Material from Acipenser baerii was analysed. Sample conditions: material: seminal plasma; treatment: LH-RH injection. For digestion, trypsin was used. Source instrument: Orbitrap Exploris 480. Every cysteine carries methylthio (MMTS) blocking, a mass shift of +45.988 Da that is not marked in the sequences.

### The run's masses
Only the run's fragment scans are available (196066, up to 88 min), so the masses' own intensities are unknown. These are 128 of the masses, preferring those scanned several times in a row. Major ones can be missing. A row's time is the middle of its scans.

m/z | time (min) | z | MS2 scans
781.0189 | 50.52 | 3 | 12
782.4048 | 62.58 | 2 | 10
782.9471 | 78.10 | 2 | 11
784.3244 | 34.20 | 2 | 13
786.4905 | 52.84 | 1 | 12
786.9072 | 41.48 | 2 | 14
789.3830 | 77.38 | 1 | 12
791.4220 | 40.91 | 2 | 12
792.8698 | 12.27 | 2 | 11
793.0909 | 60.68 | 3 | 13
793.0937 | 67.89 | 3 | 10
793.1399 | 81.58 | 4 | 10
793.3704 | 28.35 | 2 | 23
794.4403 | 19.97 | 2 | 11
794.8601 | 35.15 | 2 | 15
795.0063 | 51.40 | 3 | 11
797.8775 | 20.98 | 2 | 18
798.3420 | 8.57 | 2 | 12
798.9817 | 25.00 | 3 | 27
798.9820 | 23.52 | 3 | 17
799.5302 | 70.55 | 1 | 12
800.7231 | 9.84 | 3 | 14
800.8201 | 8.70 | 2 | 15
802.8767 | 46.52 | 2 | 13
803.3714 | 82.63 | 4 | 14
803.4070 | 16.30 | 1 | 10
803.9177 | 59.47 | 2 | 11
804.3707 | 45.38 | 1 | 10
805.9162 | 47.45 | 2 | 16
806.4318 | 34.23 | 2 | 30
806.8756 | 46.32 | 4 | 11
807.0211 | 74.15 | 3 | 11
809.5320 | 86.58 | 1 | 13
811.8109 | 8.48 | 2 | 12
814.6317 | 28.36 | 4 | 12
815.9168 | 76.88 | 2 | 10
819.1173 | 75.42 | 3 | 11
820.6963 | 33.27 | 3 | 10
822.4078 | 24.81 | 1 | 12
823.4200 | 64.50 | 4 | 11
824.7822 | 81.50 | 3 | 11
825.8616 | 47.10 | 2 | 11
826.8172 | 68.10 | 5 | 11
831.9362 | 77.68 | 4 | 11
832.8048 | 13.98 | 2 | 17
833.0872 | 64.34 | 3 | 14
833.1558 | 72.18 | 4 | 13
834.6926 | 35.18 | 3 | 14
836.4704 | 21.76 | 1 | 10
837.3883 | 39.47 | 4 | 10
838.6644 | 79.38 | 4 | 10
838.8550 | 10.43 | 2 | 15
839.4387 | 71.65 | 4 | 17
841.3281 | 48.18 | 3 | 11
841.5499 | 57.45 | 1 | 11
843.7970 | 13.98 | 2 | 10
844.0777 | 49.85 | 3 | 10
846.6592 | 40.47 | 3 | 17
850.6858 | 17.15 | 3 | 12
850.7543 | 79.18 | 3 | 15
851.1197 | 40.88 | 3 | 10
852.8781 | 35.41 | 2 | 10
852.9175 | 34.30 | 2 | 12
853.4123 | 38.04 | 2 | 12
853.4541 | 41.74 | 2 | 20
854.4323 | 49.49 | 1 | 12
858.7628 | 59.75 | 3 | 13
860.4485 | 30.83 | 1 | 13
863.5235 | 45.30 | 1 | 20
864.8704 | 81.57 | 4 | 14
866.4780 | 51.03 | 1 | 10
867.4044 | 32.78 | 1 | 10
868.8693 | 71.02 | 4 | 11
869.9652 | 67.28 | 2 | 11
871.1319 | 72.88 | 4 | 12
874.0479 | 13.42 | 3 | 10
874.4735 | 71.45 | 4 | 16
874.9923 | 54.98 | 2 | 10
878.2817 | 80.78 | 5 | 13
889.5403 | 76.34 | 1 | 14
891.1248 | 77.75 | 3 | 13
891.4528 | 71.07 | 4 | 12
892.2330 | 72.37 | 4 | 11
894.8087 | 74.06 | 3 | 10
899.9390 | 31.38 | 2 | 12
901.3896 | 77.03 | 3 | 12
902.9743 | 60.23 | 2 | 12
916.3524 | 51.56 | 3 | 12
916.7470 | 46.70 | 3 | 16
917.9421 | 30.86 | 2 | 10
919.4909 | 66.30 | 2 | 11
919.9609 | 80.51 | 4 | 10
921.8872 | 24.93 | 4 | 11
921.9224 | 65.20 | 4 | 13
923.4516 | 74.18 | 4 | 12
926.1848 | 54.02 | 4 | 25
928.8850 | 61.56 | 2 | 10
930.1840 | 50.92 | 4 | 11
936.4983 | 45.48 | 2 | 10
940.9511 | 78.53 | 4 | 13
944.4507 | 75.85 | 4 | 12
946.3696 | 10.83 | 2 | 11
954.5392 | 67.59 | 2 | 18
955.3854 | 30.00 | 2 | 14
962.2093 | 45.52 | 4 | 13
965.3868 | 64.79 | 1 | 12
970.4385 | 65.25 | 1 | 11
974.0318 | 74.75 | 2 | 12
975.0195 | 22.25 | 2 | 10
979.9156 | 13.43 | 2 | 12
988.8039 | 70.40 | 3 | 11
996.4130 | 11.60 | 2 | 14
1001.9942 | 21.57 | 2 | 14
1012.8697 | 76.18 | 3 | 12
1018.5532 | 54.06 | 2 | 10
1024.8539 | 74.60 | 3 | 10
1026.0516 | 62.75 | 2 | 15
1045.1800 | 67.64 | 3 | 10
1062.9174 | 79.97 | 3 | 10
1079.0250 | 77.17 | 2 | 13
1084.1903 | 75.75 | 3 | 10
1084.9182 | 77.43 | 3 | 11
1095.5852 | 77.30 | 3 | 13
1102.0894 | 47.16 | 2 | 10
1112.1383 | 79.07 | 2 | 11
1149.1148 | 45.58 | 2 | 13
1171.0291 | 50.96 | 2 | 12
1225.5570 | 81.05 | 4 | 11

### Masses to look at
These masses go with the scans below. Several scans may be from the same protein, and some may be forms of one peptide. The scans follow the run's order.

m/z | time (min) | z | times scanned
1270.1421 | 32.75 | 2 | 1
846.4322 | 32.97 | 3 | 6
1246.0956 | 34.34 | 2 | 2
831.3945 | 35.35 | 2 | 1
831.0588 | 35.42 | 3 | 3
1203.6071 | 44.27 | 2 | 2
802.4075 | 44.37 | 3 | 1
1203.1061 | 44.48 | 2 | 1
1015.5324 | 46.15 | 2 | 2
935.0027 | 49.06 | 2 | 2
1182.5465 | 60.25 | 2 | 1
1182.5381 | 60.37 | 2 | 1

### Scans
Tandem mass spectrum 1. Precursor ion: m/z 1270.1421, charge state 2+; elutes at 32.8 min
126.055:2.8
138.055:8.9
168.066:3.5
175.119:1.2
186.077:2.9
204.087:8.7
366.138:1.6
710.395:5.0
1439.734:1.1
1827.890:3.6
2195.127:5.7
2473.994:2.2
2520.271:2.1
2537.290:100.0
Identified fragments:
| m/z | ion |
|---|---|
| 175.119 | y1 |
| 710.395 | y6 |
| 1439.734 | y13 |
| 2195.127 | y19 |
| 1827.890 | b16 |
| 2537.290 | precursor |
Peptide call: VQDRPIYPESGPVYPEPPQNVR as its M+2 isotope, weak, 60%
Protein: Acrosin-binding protein (EOD39_9631, A0A662YW49, Acipenser ruthenus), if the peptide is right

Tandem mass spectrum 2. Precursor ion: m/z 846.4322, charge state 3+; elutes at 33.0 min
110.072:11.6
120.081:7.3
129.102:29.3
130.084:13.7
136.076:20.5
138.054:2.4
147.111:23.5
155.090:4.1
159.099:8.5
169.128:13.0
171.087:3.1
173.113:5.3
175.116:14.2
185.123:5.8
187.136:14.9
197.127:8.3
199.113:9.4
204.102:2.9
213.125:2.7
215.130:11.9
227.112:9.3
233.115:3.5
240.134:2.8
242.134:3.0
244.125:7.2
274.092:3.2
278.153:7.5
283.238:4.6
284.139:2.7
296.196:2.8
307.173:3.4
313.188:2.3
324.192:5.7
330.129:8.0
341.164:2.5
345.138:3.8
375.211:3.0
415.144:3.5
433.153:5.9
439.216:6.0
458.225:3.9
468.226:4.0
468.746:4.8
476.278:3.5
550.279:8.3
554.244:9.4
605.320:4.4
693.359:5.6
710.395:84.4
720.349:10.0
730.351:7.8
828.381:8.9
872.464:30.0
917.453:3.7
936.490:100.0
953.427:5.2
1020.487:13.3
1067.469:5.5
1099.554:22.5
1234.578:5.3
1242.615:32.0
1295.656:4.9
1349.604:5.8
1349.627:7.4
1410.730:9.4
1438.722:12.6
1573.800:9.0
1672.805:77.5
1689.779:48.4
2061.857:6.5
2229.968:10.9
Identified fragments:
| m/z | ion |
|---|---|
| 175.116 | y1 |
| 307.173 | y5++ |
| 710.395 | y6 |
| 936.490 | y8 |
| 468.746 | y8++ |
| 1099.554 | y9 |
| 550.279 | y9++ |
| 1295.656 | y11 |
| 872.464 | b7 |
| 1242.615 | b11 |
| 1438.722 | b13 |
| 693.359 | y6-NH3 |
| 1410.730 | a13 |
| 136.076 | imm Y |
Peptide call: VQDRPIYPESGPVYPEPPQNVR, strong, 90%
Protein: Acrosin-binding protein (EOD39_9631, A0A662YW49, Acipenser ruthenus)

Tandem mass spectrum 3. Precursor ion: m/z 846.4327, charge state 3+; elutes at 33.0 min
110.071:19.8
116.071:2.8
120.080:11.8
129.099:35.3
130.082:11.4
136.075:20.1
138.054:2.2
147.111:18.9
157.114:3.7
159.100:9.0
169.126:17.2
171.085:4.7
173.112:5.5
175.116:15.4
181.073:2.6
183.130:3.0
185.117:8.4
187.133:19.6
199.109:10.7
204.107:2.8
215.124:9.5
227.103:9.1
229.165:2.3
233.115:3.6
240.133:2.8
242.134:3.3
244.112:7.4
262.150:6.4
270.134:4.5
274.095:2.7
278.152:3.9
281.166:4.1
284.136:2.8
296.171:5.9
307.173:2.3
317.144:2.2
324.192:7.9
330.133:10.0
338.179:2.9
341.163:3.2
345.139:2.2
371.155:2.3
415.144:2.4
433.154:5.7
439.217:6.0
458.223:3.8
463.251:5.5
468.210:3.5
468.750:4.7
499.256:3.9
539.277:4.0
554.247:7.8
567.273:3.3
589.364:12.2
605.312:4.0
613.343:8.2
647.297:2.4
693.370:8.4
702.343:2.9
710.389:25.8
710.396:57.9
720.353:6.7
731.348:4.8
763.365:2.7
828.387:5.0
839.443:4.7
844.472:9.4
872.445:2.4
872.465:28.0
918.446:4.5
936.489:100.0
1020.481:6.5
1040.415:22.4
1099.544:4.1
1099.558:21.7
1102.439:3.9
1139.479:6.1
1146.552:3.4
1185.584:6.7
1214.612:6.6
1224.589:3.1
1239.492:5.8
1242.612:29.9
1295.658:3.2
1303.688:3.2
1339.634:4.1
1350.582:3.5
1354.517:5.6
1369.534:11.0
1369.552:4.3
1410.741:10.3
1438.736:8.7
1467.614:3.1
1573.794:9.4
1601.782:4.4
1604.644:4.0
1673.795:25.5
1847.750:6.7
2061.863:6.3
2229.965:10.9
Same precursor as scan 2 and at about the same time. Recurring here: scan 2's b13, y1, y5++, y6, y8, y8++, y9 and y11.
Identified fragments:
| m/z | ion |
|---|---|
| 175.116 | y1 |
| 613.343 | y5 |
| 307.173 | y5++ |
| 710.396 | y6 |
| 839.443 | y7 |
| 936.489 | y8 |
| 468.750 | y8++ |
| 1099.558 | y9 |
| 1295.658 | y11 |
| 499.256 | b4 |
| 872.465 | b7 |
| 1185.584 | b10 |
| 1242.612 | b11 |
| 1438.736 | b13 |
| 1601.782 | b14 |
| 693.370 | y6-NH3 |
| 1146.552 | y20-H2O++ |
| 1224.589 | b11-H2O |
| 844.472 | a7 |
| 1214.612 | a11 |
| 1410.741 | a13 |
| 1573.794 | a14 |
| 371.155 | internal PESG |
| 468.210 | internal PESGP |
| 136.075 | imm Y |
Peptide call: VQDRPIYPESGPVYPEPPQNVR, strong, 90%
Protein: Acrosin-binding protein (EOD39_9631, A0A662YW49, Acipenser ruthenus)

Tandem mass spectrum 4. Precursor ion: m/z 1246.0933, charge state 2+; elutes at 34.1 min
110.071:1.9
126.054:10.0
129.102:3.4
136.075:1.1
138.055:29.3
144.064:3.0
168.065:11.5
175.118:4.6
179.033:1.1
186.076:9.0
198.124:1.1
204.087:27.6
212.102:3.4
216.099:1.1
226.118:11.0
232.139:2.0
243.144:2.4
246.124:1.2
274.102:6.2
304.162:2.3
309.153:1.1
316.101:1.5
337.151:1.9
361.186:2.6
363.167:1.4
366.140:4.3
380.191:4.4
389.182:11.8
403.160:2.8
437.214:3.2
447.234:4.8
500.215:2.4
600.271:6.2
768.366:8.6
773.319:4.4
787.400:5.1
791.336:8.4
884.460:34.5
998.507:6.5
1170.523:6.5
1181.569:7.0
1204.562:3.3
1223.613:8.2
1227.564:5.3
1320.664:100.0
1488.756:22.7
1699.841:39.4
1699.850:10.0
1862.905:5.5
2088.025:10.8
Identified fragments:
| m/z | ion |
|---|---|
| 175.118 | y1 |
| 232.139 | y2 |
| 447.234 | y4 |
| 787.400 | y8 |
| 884.460 | y9 |
| 998.507 | y10 |
| 1223.613 | y12 |
| 1320.664 | y13 |
| 1488.756 | y15 |
| 1699.850 | y17 |
| 1862.905 | y18 |
| 403.160 | b3 |
| 500.215 | b4 |
| 246.124 | a2 |
| 198.124 | internal PQ-CO |
| 212.102 | internal PN |
| 216.099 | internal SQ |
| 226.118 | internal PQ |
| 380.191 | internal PNPA |
| 437.214 | internal PPQN |
| 136.075 | imm Y |
Peptide call: SWEPEYPNPAPPQNPPSGVSQGR, very strong, 99%
Protein: Acrosin-binding protein (EOD39_9631, A0A662YW49, Acipenser ruthenus)

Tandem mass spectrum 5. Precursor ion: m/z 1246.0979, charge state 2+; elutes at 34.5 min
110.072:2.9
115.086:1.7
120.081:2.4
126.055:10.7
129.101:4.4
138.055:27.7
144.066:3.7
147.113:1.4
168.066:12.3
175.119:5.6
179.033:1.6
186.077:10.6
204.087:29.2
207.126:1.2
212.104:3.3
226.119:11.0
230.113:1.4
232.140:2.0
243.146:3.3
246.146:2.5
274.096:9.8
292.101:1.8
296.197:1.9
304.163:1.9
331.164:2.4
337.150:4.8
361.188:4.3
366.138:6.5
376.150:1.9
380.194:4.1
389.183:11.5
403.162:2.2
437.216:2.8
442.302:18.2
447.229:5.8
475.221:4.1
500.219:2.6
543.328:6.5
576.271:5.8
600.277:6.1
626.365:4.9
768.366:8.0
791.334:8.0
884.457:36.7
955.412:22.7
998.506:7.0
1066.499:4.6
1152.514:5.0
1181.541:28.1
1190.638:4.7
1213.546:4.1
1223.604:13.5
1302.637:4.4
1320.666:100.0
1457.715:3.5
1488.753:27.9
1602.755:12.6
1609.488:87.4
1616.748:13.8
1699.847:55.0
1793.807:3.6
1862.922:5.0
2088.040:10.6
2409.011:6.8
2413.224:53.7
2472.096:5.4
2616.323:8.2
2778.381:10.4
The same precursor as scan 4 and at about the same time. The peaks in common include that scan's y4, y9, y10, y12, y13, y15, y17 and y18.
Identified fragments:
| m/z | ion |
|---|---|
| 175.119 | y1 |
| 232.140 | y2 |
| 447.229 | y4 |
| 884.457 | y9 |
| 998.506 | y10 |
| 1223.604 | y12 |
| 1320.666 | y13 |
| 1488.753 | y15 |
| 1699.847 | y17 |
| 1862.922 | y18 |
| 403.162 | b3 |
| 500.219 | b4 |
| 1302.637 | y13-H2O |
| 380.194 | internal PNPA |
| 437.216 | internal PPQN |
Peptide call: SWEPEYPNPAPPQNPPSGVSQGR, strong, 90%
Protein: Acrosin-binding protein (EOD39_9631, A0A662YW49, Acipenser ruthenus)

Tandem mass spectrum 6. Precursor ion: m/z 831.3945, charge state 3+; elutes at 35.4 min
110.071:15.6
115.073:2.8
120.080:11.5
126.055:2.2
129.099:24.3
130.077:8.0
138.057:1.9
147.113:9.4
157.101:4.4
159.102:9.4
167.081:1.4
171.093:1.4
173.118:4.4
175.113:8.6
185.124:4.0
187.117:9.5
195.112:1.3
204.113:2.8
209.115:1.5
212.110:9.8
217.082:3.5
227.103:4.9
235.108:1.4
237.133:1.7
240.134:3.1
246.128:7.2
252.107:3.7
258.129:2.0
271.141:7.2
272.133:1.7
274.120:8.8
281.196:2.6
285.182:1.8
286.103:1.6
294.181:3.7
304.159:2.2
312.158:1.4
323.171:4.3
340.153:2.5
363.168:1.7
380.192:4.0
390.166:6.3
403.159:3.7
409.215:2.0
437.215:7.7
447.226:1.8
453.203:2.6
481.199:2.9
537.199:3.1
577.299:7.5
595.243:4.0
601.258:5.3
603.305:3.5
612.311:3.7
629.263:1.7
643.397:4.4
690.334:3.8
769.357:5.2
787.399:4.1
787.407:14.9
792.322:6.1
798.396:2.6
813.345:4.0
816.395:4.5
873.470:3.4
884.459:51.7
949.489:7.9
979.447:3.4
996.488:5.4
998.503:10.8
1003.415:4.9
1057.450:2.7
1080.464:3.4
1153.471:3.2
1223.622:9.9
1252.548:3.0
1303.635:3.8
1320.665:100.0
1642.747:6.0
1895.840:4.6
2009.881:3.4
Identified fragments:
| m/z | ion |
|---|---|
| 447.226 | y4 |
| 787.407 | y8 |
| 884.459 | y9 |
| 998.503 | y10 |
| 1223.622 | y12 |
| 612.311 | y12++ |
| 1320.665 | y13 |
| 996.488 | y19++ |
| 274.120 | b2 |
| 403.159 | b3 |
| 629.263 | b5 |
| 792.322 | b6 |
| 1003.415 | b8 |
| 603.305 | y12-H2O++ |
| 1303.635 | y13-NH3 |
| 246.128 | a2 |
| 195.112 | internal PP |
| 227.103 | internal EP |
| 323.171 | internal PPQ |
| 380.192 | internal PNPA |
| 390.166 | internal PEY |
| 437.215 | internal PPQN |
Peptide call: SWEPEYPNPAPPQNPPSGVSQGR as its M+1 isotope, very strong, 99%
Protein: Acrosin-binding protein (EOD39_9631, A0A662YW49, Acipenser ruthenus)

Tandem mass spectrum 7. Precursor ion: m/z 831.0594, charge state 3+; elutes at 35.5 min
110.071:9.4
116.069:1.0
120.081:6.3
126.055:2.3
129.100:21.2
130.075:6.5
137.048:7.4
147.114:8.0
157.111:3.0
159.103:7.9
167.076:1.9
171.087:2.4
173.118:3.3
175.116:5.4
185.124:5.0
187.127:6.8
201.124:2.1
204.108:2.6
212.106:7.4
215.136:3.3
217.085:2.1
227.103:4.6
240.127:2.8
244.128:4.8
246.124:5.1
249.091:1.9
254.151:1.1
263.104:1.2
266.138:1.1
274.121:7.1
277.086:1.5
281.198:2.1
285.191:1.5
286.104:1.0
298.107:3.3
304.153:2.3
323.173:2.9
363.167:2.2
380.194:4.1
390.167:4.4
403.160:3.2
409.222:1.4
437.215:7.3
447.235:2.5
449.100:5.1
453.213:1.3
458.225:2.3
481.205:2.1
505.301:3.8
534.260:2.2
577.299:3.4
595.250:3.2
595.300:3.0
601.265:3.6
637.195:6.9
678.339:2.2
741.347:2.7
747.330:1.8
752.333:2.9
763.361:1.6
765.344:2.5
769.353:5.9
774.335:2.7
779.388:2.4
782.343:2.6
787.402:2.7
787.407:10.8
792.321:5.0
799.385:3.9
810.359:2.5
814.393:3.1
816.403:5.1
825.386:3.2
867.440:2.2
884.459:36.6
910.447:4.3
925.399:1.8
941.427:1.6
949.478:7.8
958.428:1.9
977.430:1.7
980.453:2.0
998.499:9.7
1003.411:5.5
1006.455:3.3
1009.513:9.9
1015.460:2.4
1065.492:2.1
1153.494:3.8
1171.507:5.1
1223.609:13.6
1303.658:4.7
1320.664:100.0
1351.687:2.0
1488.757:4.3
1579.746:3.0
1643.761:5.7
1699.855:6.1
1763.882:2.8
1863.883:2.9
The same neutral mass as scan 4, at another charge. Shared peaks include that scan's y4, y8, y9, y10, y12, y13, y15 and y17.
Identified fragments:
| m/z | ion |
|---|---|
| 175.116 | y1 |
| 447.235 | y4 |
| 787.407 | y8 |
| 884.459 | y9 |
| 998.499 | y10 |
| 1223.609 | y12 |
| 1320.664 | y13 |
| 1488.757 | y15 |
| 1699.855 | y17 |
| 274.121 | b2 |
| 403.160 | b3 |
| 792.321 | b6 |
| 1003.411 | b8 |
| 1171.507 | b10 |
| 867.440 | y9-NH3 |
| 1303.658 | y13-NH3 |
| 1153.494 | b10-H2O |
| 246.124 | a2 |
| 825.386 | precursor-NH3+++ |
| 227.103 | internal EP |
| 244.128 | internal SGV |
| 323.173 | internal PPQ |
| 380.194 | internal PNPA |
| 390.167 | internal PEY |
| 437.215 | internal PPQN |
| 601.265 | internal PEYPN |
Peptide call: SWEPEYPNPAPPQNPPSGVSQGR, very strong, 99%
Protein: Acrosin-binding protein (EOD39_9631, A0A662YW49, Acipenser ruthenus)

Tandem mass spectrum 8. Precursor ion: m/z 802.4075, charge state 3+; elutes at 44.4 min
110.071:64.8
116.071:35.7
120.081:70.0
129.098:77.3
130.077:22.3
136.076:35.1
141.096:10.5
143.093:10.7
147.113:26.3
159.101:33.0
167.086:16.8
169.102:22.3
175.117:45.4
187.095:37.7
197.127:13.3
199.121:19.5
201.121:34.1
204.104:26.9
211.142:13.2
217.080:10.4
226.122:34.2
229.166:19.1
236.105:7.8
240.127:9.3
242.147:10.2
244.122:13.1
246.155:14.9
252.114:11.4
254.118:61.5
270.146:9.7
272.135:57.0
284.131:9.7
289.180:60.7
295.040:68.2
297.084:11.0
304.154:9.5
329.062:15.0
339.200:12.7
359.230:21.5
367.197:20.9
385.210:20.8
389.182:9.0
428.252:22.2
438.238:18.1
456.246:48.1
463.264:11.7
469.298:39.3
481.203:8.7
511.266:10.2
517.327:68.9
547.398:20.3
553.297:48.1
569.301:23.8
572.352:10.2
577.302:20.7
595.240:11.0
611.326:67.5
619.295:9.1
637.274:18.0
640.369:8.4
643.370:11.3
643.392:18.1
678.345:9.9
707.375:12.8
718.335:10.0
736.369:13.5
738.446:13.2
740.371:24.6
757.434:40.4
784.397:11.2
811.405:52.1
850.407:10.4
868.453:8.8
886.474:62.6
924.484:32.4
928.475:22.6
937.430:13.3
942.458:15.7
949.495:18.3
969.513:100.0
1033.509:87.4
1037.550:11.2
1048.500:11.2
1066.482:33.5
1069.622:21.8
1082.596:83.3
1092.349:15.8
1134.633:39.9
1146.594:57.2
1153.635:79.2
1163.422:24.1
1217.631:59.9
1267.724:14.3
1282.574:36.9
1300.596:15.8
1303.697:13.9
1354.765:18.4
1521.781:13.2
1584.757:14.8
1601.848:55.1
Identified fragments:
| m/z | ion |
|---|---|
| 175.117 | y1 |
| 611.326 | y5 |
| 740.371 | y6 |
| 811.405 | y7 |
| 924.484 | y8 |
| 1134.633 | y10 |
| 201.121 | b2 |
| 718.335 | b6 |
| 136.076 | imm Y |
Peptide call: SLEPQYSGPPQSPLLAEPQNPR, strong, 90%
Protein: Acrosin-binding protein (EOD39_9631, A0A662YW49, Acipenser ruthenus)

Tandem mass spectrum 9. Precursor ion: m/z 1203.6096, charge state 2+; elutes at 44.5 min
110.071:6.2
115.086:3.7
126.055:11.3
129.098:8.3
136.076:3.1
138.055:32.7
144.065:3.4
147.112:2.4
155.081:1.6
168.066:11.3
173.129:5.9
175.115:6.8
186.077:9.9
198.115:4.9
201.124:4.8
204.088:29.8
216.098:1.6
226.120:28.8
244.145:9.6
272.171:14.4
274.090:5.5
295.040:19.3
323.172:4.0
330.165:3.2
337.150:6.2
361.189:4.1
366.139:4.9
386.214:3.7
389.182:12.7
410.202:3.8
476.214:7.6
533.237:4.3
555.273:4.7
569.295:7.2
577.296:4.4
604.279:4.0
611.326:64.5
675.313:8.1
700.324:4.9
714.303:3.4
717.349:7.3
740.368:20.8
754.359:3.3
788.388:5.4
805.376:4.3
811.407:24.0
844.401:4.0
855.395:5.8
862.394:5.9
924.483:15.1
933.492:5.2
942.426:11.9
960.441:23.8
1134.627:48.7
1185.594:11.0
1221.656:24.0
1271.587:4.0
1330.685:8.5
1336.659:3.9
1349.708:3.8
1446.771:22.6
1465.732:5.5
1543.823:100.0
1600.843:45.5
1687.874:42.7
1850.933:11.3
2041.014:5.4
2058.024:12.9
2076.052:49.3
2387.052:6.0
Identified fragments:
| m/z | ion |
|---|---|
| 272.171 | y2 |
| 386.214 | y3 |
| 611.326 | y5 |
| 740.368 | y6 |
| 811.407 | y7 |
| 924.483 | y8 |
| 1134.627 | y10 |
| 1221.656 | y11 |
| 1349.708 | y12 |
| 1446.771 | y13 |
| 1543.823 | y14 |
| 1600.843 | y15 |
| 1687.874 | y16 |
| 1850.933 | y17 |
| 2076.052 | y19 |
| 201.124 | b2 |
| 330.165 | b3 |
| 555.273 | b5 |
| 805.376 | b7 |
| 862.394 | b8 |
| 1271.587 | b12 |
| 2058.024 | y19-H2O |
| 700.324 | b6-H2O |
| 942.426 | b9-NH3 |
| 173.129 | a2 |
| 155.081 | internal GP |
| 216.098 | internal QS |
| 226.120 | internal PQ |
| 323.172 | internal PPQ |
| 389.182 | internal PQY |
| 410.202 | internal PPQS |
| 476.214 | internal PQYS |
| 533.237 | internal PQYSG |
| 136.076 | imm Y |
Peptide call: SLEPQYSGPPQSPLLAEPQNPR as its M+1 isotope, very strong, 99%
Protein: Acrosin-binding protein (EOD39_9631, A0A662YW49, Acipenser ruthenus)

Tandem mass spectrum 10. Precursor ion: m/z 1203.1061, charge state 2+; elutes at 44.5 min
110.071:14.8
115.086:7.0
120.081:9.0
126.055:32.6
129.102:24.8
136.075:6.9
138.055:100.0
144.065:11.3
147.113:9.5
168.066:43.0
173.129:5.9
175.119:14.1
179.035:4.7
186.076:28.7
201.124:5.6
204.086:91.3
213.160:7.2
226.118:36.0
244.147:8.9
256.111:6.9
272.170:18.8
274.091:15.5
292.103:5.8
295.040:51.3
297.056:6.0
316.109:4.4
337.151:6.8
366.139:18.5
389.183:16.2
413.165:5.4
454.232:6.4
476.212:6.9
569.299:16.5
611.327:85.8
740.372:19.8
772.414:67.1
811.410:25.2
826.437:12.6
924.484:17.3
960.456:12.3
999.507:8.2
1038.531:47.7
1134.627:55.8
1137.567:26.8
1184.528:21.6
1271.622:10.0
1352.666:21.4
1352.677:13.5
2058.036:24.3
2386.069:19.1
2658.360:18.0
The same neutral mass as scan 8, at another charge and at about the same time. The peaks in common include that scan's b2, y1, y5, y6, y7, y8 and y10.
Identified fragments:
| m/z | ion |
|---|---|
| 175.119 | y1 |
| 272.170 | y2 |
| 611.327 | y5 |
| 740.372 | y6 |
| 811.410 | y7 |
| 924.484 | y8 |
| 1134.627 | y10 |
| 772.414 | y14++ |
| 1038.531 | y19++ |
| 201.124 | b2 |
| 2058.036 | y19-H2O |
| 173.129 | a2 |
| 389.183 | internal PQY |
| 476.212 | internal PQYS |
| 136.075 | imm Y |
Peptide call: SLEPQYSGPPQSPLLAEPQNPR, strong, 90%
Protein: Acrosin-binding protein (EOD39_9631, A0A662YW49, Acipenser ruthenus)

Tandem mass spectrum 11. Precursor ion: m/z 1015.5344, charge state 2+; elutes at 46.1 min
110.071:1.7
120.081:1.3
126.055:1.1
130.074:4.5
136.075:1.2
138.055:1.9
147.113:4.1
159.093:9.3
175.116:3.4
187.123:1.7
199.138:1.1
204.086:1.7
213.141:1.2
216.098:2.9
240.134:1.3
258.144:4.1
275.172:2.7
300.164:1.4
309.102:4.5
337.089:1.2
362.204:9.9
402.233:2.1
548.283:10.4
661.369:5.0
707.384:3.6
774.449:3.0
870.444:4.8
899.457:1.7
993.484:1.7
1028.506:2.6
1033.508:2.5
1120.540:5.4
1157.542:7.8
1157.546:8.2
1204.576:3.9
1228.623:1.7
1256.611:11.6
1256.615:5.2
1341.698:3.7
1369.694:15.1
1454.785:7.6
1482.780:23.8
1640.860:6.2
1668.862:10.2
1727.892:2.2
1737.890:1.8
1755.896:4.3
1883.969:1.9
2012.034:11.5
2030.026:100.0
Identified fragments:
| m/z | ion |
|---|---|
| 147.113 | y1 |
| 275.172 | y2 |
| 362.204 | y3 |
| 548.283 | y4 |
| 661.369 | y5 |
| 774.449 | y6 |
| 899.457 | b8 |
| 1028.506 | b9 |
| 1157.542 | b10 |
| 1256.611 | b11 |
| 1369.694 | b12 |
| 1482.780 | b13 |
| 1668.862 | b14 |
| 1755.896 | b15 |
| 1883.969 | b16 |
| 258.144 | y2-NH3 |
| 1737.890 | b15-H2O |
| 1228.623 | a11 |
| 1341.698 | a12 |
| 1454.785 | a13 |
| 1640.860 | a14 |
| 1727.892 | a15 |
| 159.093 | imm W |
Peptide call: VLNTERGEEEVLLWSQK, very strong, 99%
Protein: Acrosin-binding protein (EOD39_9631, A0A662YW49, Acipenser ruthenus)

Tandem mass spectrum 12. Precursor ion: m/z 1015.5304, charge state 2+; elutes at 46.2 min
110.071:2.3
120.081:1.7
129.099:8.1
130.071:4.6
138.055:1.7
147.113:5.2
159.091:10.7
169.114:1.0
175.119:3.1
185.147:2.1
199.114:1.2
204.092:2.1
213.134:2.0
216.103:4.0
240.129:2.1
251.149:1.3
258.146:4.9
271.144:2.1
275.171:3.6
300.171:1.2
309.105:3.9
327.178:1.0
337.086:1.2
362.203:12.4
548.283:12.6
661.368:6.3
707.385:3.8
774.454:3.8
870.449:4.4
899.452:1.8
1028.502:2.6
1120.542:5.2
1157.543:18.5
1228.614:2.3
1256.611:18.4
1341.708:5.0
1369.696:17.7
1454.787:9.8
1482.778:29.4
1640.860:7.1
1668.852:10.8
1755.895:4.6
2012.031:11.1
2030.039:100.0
Same precursor as scan 11 and at about the same time. Shared peaks include scan 11's b14, b15, y1, y2, y3, y4, y5 and y6.
Identified fragments:
| m/z | ion |
|---|---|
| 147.113 | y1 |
| 275.171 | y2 |
| 362.203 | y3 |
| 548.283 | y4 |
| 661.368 | y5 |
| 774.454 | y6 |
| 899.452 | b8 |
| 1028.502 | b9 |
| 1157.543 | b10 |
| 1256.611 | b11 |
| 1369.696 | b12 |
| 1482.778 | b13 |
| 1668.852 | b14 |
| 1755.895 | b15 |
| 258.146 | y2-NH3 |
| 1228.614 | a11 |
| 1341.708 | a12 |
| 1454.787 | a13 |
| 1640.860 | a14 |
| 300.171 | internal LW |
| 159.091 | imm W |
Peptide call: VLNTERGEEEVLLWSQK, very strong, 99%
Protein: Acrosin-binding protein (EOD39_9631, A0A662YW49, Acipenser ruthenus)

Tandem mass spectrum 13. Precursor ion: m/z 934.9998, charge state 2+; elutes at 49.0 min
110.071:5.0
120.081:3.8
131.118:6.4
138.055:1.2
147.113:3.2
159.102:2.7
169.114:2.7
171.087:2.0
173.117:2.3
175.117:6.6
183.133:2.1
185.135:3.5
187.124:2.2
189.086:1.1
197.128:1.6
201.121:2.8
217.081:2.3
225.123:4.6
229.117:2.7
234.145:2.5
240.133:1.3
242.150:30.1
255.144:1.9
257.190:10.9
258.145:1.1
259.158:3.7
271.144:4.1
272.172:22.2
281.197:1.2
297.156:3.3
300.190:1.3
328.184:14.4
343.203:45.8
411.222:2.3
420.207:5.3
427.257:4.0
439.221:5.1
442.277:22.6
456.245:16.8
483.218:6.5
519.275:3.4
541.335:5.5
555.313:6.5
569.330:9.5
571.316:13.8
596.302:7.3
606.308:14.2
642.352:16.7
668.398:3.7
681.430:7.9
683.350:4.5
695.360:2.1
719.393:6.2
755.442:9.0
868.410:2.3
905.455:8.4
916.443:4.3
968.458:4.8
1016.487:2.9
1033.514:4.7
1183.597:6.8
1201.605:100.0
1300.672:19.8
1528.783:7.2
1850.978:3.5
Identified fragments:
| m/z | ion |
|---|---|
| 147.113 | y1 |
| 234.145 | y2 |
| 420.207 | y4 |
| 519.275 | y5 |
| 606.308 | y6 |
| 719.393 | y7 |
| 905.455 | y9 |
| 1033.514 | y10 |
| 1201.605 | y12 |
| 1300.672 | y13 |
| 1528.783 | y15 |
| 242.150 | b2 |
| 456.245 | b4 |
| 569.330 | b5 |
| 668.398 | b6 |
| 1016.487 | y10-NH3 |
| 1183.597 | y12-H2O |
| 225.123 | b2-NH3 |
| 439.221 | b4-NH3 |
| 541.335 | a5 |
| 189.086 | internal ES-CO |
| 197.128 | internal VP |
| 201.121 | internal IS |
| 217.081 | internal ES |
| 229.117 | internal DI |
| 297.156 | internal PAQ |
| 300.190 | internal ISV |
| 328.184 | internal VDI |
| 427.257 | internal VDIV |
| 483.218 | internal PAQGE |
| 596.302 | internal PAQGEI |
Peptide call: LQVDIVPAQGEISVGESK, very strong, 99%
Protein: Neural cell adhesion molecule 1 (EOD39_15183, A0A444UDM7, Acipenser ruthenus)

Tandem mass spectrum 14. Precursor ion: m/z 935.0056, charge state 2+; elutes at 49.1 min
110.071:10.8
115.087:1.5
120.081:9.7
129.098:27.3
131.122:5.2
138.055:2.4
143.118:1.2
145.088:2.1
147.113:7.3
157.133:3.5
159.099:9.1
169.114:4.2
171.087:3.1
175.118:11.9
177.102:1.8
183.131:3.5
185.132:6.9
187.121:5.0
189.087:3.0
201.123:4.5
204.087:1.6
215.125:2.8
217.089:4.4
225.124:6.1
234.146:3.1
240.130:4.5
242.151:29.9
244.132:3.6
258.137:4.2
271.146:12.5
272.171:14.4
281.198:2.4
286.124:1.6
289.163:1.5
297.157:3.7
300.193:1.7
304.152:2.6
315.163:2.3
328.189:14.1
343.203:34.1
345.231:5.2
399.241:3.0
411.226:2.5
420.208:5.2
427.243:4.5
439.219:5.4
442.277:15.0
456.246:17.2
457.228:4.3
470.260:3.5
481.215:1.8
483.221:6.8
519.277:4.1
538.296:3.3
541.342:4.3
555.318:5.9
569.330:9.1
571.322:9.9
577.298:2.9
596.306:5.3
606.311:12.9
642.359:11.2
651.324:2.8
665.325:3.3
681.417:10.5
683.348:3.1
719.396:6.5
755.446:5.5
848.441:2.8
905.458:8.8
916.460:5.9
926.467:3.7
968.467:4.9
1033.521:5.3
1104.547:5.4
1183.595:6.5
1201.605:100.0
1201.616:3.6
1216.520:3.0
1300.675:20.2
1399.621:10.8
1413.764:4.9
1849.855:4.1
Same precursor as scan 13 and at about the same time. Recurring here: scan 13's y4, y5, y6, y7, y9, y10, y12 and y13.
Identified fragments:
| m/z | ion |
|---|---|
| 147.113 | y1 |
| 234.146 | y2 |
| 420.208 | y4 |
| 519.277 | y5 |
| 606.311 | y6 |
| 719.396 | y7 |
| 848.441 | y8 |
| 905.458 | y9 |
| 1033.521 | y10 |
| 1104.547 | y11 |
| 1201.605 | y12 |
| 1300.675 | y13 |
| 1413.764 | y14 |
| 242.151 | b2 |
| 456.246 | b4 |
| 569.330 | b5 |
| 1183.595 | y12-H2O |
| 225.124 | b2-NH3 |
| 439.219 | b4-NH3 |
| 201.123 | internal IS |
| 297.157 | internal PAQ |
| 300.193 | internal ISV |
| 328.189 | internal VDI |
| 483.221 | internal PAQGE |
| 596.306 | internal PAQGEI |
Peptide call: LQVDIVPAQGEISVGESK, very strong, 99%
Protein: Neural cell adhesion molecule 1 (EOD39_15183, A0A444UDM7, Acipenser ruthenus)

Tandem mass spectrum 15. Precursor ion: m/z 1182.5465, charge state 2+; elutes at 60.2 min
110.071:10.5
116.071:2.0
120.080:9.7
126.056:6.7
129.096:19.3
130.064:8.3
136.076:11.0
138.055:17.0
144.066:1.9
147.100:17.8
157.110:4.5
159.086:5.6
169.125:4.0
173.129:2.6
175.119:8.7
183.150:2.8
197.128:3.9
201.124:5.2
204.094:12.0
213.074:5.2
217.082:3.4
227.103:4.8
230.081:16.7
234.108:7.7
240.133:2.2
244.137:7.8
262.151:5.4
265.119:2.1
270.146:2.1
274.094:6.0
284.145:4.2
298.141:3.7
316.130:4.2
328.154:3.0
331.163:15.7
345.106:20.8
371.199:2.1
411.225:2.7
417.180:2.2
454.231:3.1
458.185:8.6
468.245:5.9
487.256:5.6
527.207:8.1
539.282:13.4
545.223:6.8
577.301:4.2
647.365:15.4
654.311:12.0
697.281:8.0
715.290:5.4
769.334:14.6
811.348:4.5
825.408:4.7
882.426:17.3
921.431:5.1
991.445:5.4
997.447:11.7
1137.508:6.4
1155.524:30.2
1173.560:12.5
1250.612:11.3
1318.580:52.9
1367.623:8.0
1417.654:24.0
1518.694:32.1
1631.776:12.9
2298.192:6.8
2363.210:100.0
Identified fragments:
| m/z | ion |
|---|---|
| 411.225 | y3 |
| 468.245 | y4 |
| 539.282 | y5 |
| 654.311 | y6 |
| 769.334 | y7 |
| 882.426 | y8 |
| 997.447 | y9 |
| 1155.524 | y11 |
| 1318.580 | y12 |
| 1417.654 | y13 |
| 1518.694 | y14 |
| 1631.776 | y15 |
| 230.081 | b2 |
| 345.106 | b3 |
| 458.185 | b4 |
| 545.223 | b5 |
| 1367.623 | b13 |
| 1137.508 | y11-H2O |
| 527.207 | b5-H2O |
| 715.290 | b7-H2O |
| 173.129 | internal LS-CO |
| 201.124 | internal LS |
| 265.119 | internal TY |
| 136.076 | imm Y |
Peptide call: NDDLSSTLTVYSADIDDAGTYK, very strong, 99%
Protein: Neural cell adhesion molecule 1 (EOD39_15183, A0A444UDM7, Acipenser ruthenus)

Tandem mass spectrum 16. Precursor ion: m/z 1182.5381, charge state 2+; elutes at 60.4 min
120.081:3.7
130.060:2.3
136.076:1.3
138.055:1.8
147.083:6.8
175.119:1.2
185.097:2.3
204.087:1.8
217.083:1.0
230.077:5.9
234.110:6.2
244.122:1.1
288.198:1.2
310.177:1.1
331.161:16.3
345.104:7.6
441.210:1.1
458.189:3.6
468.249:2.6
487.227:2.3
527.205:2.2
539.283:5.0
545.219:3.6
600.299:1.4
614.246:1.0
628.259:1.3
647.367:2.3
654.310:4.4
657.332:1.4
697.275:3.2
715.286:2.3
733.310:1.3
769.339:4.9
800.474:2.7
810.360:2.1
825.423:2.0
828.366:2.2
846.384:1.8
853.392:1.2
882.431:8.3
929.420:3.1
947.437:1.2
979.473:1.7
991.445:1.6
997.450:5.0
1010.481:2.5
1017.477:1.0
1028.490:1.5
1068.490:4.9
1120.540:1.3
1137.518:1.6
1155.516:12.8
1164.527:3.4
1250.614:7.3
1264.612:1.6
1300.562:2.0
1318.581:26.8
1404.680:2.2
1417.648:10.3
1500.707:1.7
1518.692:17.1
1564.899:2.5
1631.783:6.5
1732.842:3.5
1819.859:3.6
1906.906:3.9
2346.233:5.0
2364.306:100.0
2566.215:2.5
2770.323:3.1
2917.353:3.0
Same precursor as scan 15 and at about the same time. The peaks in common include scan 15's y7, y8, y9, y11, y12, y13, y14 and y15.
Identified fragments:
| m/z | ion |
|---|---|
| 310.177 | y2 |
| 468.249 | y4 |
| 539.283 | y5 |
| 654.310 | y6 |
| 769.339 | y7 |
| 882.431 | y8 |
| 997.450 | y9 |
| 1068.490 | y10 |
| 1155.516 | y11 |
| 1318.581 | y12 |
| 1417.648 | y13 |
| 1518.692 | y14 |
| 1631.783 | y15 |
| 1732.842 | y16 |
| 1819.859 | y17 |
| 1906.906 | y18 |
| 1010.481 | y19++ |
| 230.077 | b2 |
| 345.104 | b3 |
| 458.189 | b4 |
| 545.219 | b5 |
| 846.384 | b8 |
| 947.437 | b9 |
| 1137.518 | y11-H2O |
| 1300.562 | y12-H2O |
| 527.205 | b5-H2O |
| 614.246 | b6-H2O |
| 715.286 | b7-H2O |
| 828.366 | b8-H2O |
| 929.420 | b9-H2O |
| 1028.490 | b10-H2O |
| 136.076 | imm Y |
Peptide call: NDDLSSTLTVYSADIDDAGTYK, very strong, 99%
Protein: Neural cell adhesion molecule 1 (EOD39_15183, A0A444UDM7, Acipenser ruthenus)

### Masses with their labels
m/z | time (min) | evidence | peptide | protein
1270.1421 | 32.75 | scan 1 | VQDRPIYPESGPVYPEPPQNVR as its M+2 isotope (uncertain) | Acrosin-binding protein (A0A662YW49), if the peptide is right
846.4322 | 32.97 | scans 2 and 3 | VQDRPIYPESGPVYPEPPQNVR | Acrosin-binding protein (A0A662YW49)
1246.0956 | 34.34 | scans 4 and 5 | SWEPEYPNPAPPQNPPSGVSQGR | Acrosin-binding protein (A0A662YW49)
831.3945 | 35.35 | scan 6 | SWEPEYPNPAPPQNPPSGVSQGR as its M+1 isotope | Acrosin-binding protein (A0A662YW49)
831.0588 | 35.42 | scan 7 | SWEPEYPNPAPPQNPPSGVSQGR | Acrosin-binding protein (A0A662YW49)
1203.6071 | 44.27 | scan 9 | SLEPQYSGPPQSPLLAEPQNPR as its M+1 isotope | Acrosin-binding protein (A0A662YW49)
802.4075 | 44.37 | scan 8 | SLEPQYSGPPQSPLLAEPQNPR | Acrosin-binding protein (A0A662YW49)
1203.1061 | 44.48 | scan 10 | SLEPQYSGPPQSPLLAEPQNPR | Acrosin-binding protein (A0A662YW49)
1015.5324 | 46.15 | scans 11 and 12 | VLNTERGEEEVLLWSQK | Acrosin-binding protein (A0A662YW49)
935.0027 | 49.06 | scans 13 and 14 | LQVDIVPAQGEISVGESK | Neural cell adhesion molecule 1 (A0A444UDM7)
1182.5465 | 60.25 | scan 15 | NDDLSSTLTVYSADIDDAGTYK | Neural cell adhesion molecule 1 (A0A444UDM7)
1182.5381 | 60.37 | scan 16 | NDDLSSTLTVYSADIDDAGTYK | Neural cell adhesion molecule 1 (A0A444UDM7)

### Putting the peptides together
- Scans 2, 3, 4, 5, 6, 7, 8, 9, 10, 11 and 12: 4 peptides of Acrosin-binding protein (EOD39_9631, A0A662YW49, Acipenser ruthenus). These scans cover residues 371-437 and 688-704 of its 711 residues. Scan 1 may belong here too.
- Scans 13, 14, 15 and 16: 2 peptides of Neural cell adhesion molecule 1 (EOD39_15183, A0A444UDM7, Acipenser ruthenus). These scans cover residues 8-25 and 59-80 of its 220 residues.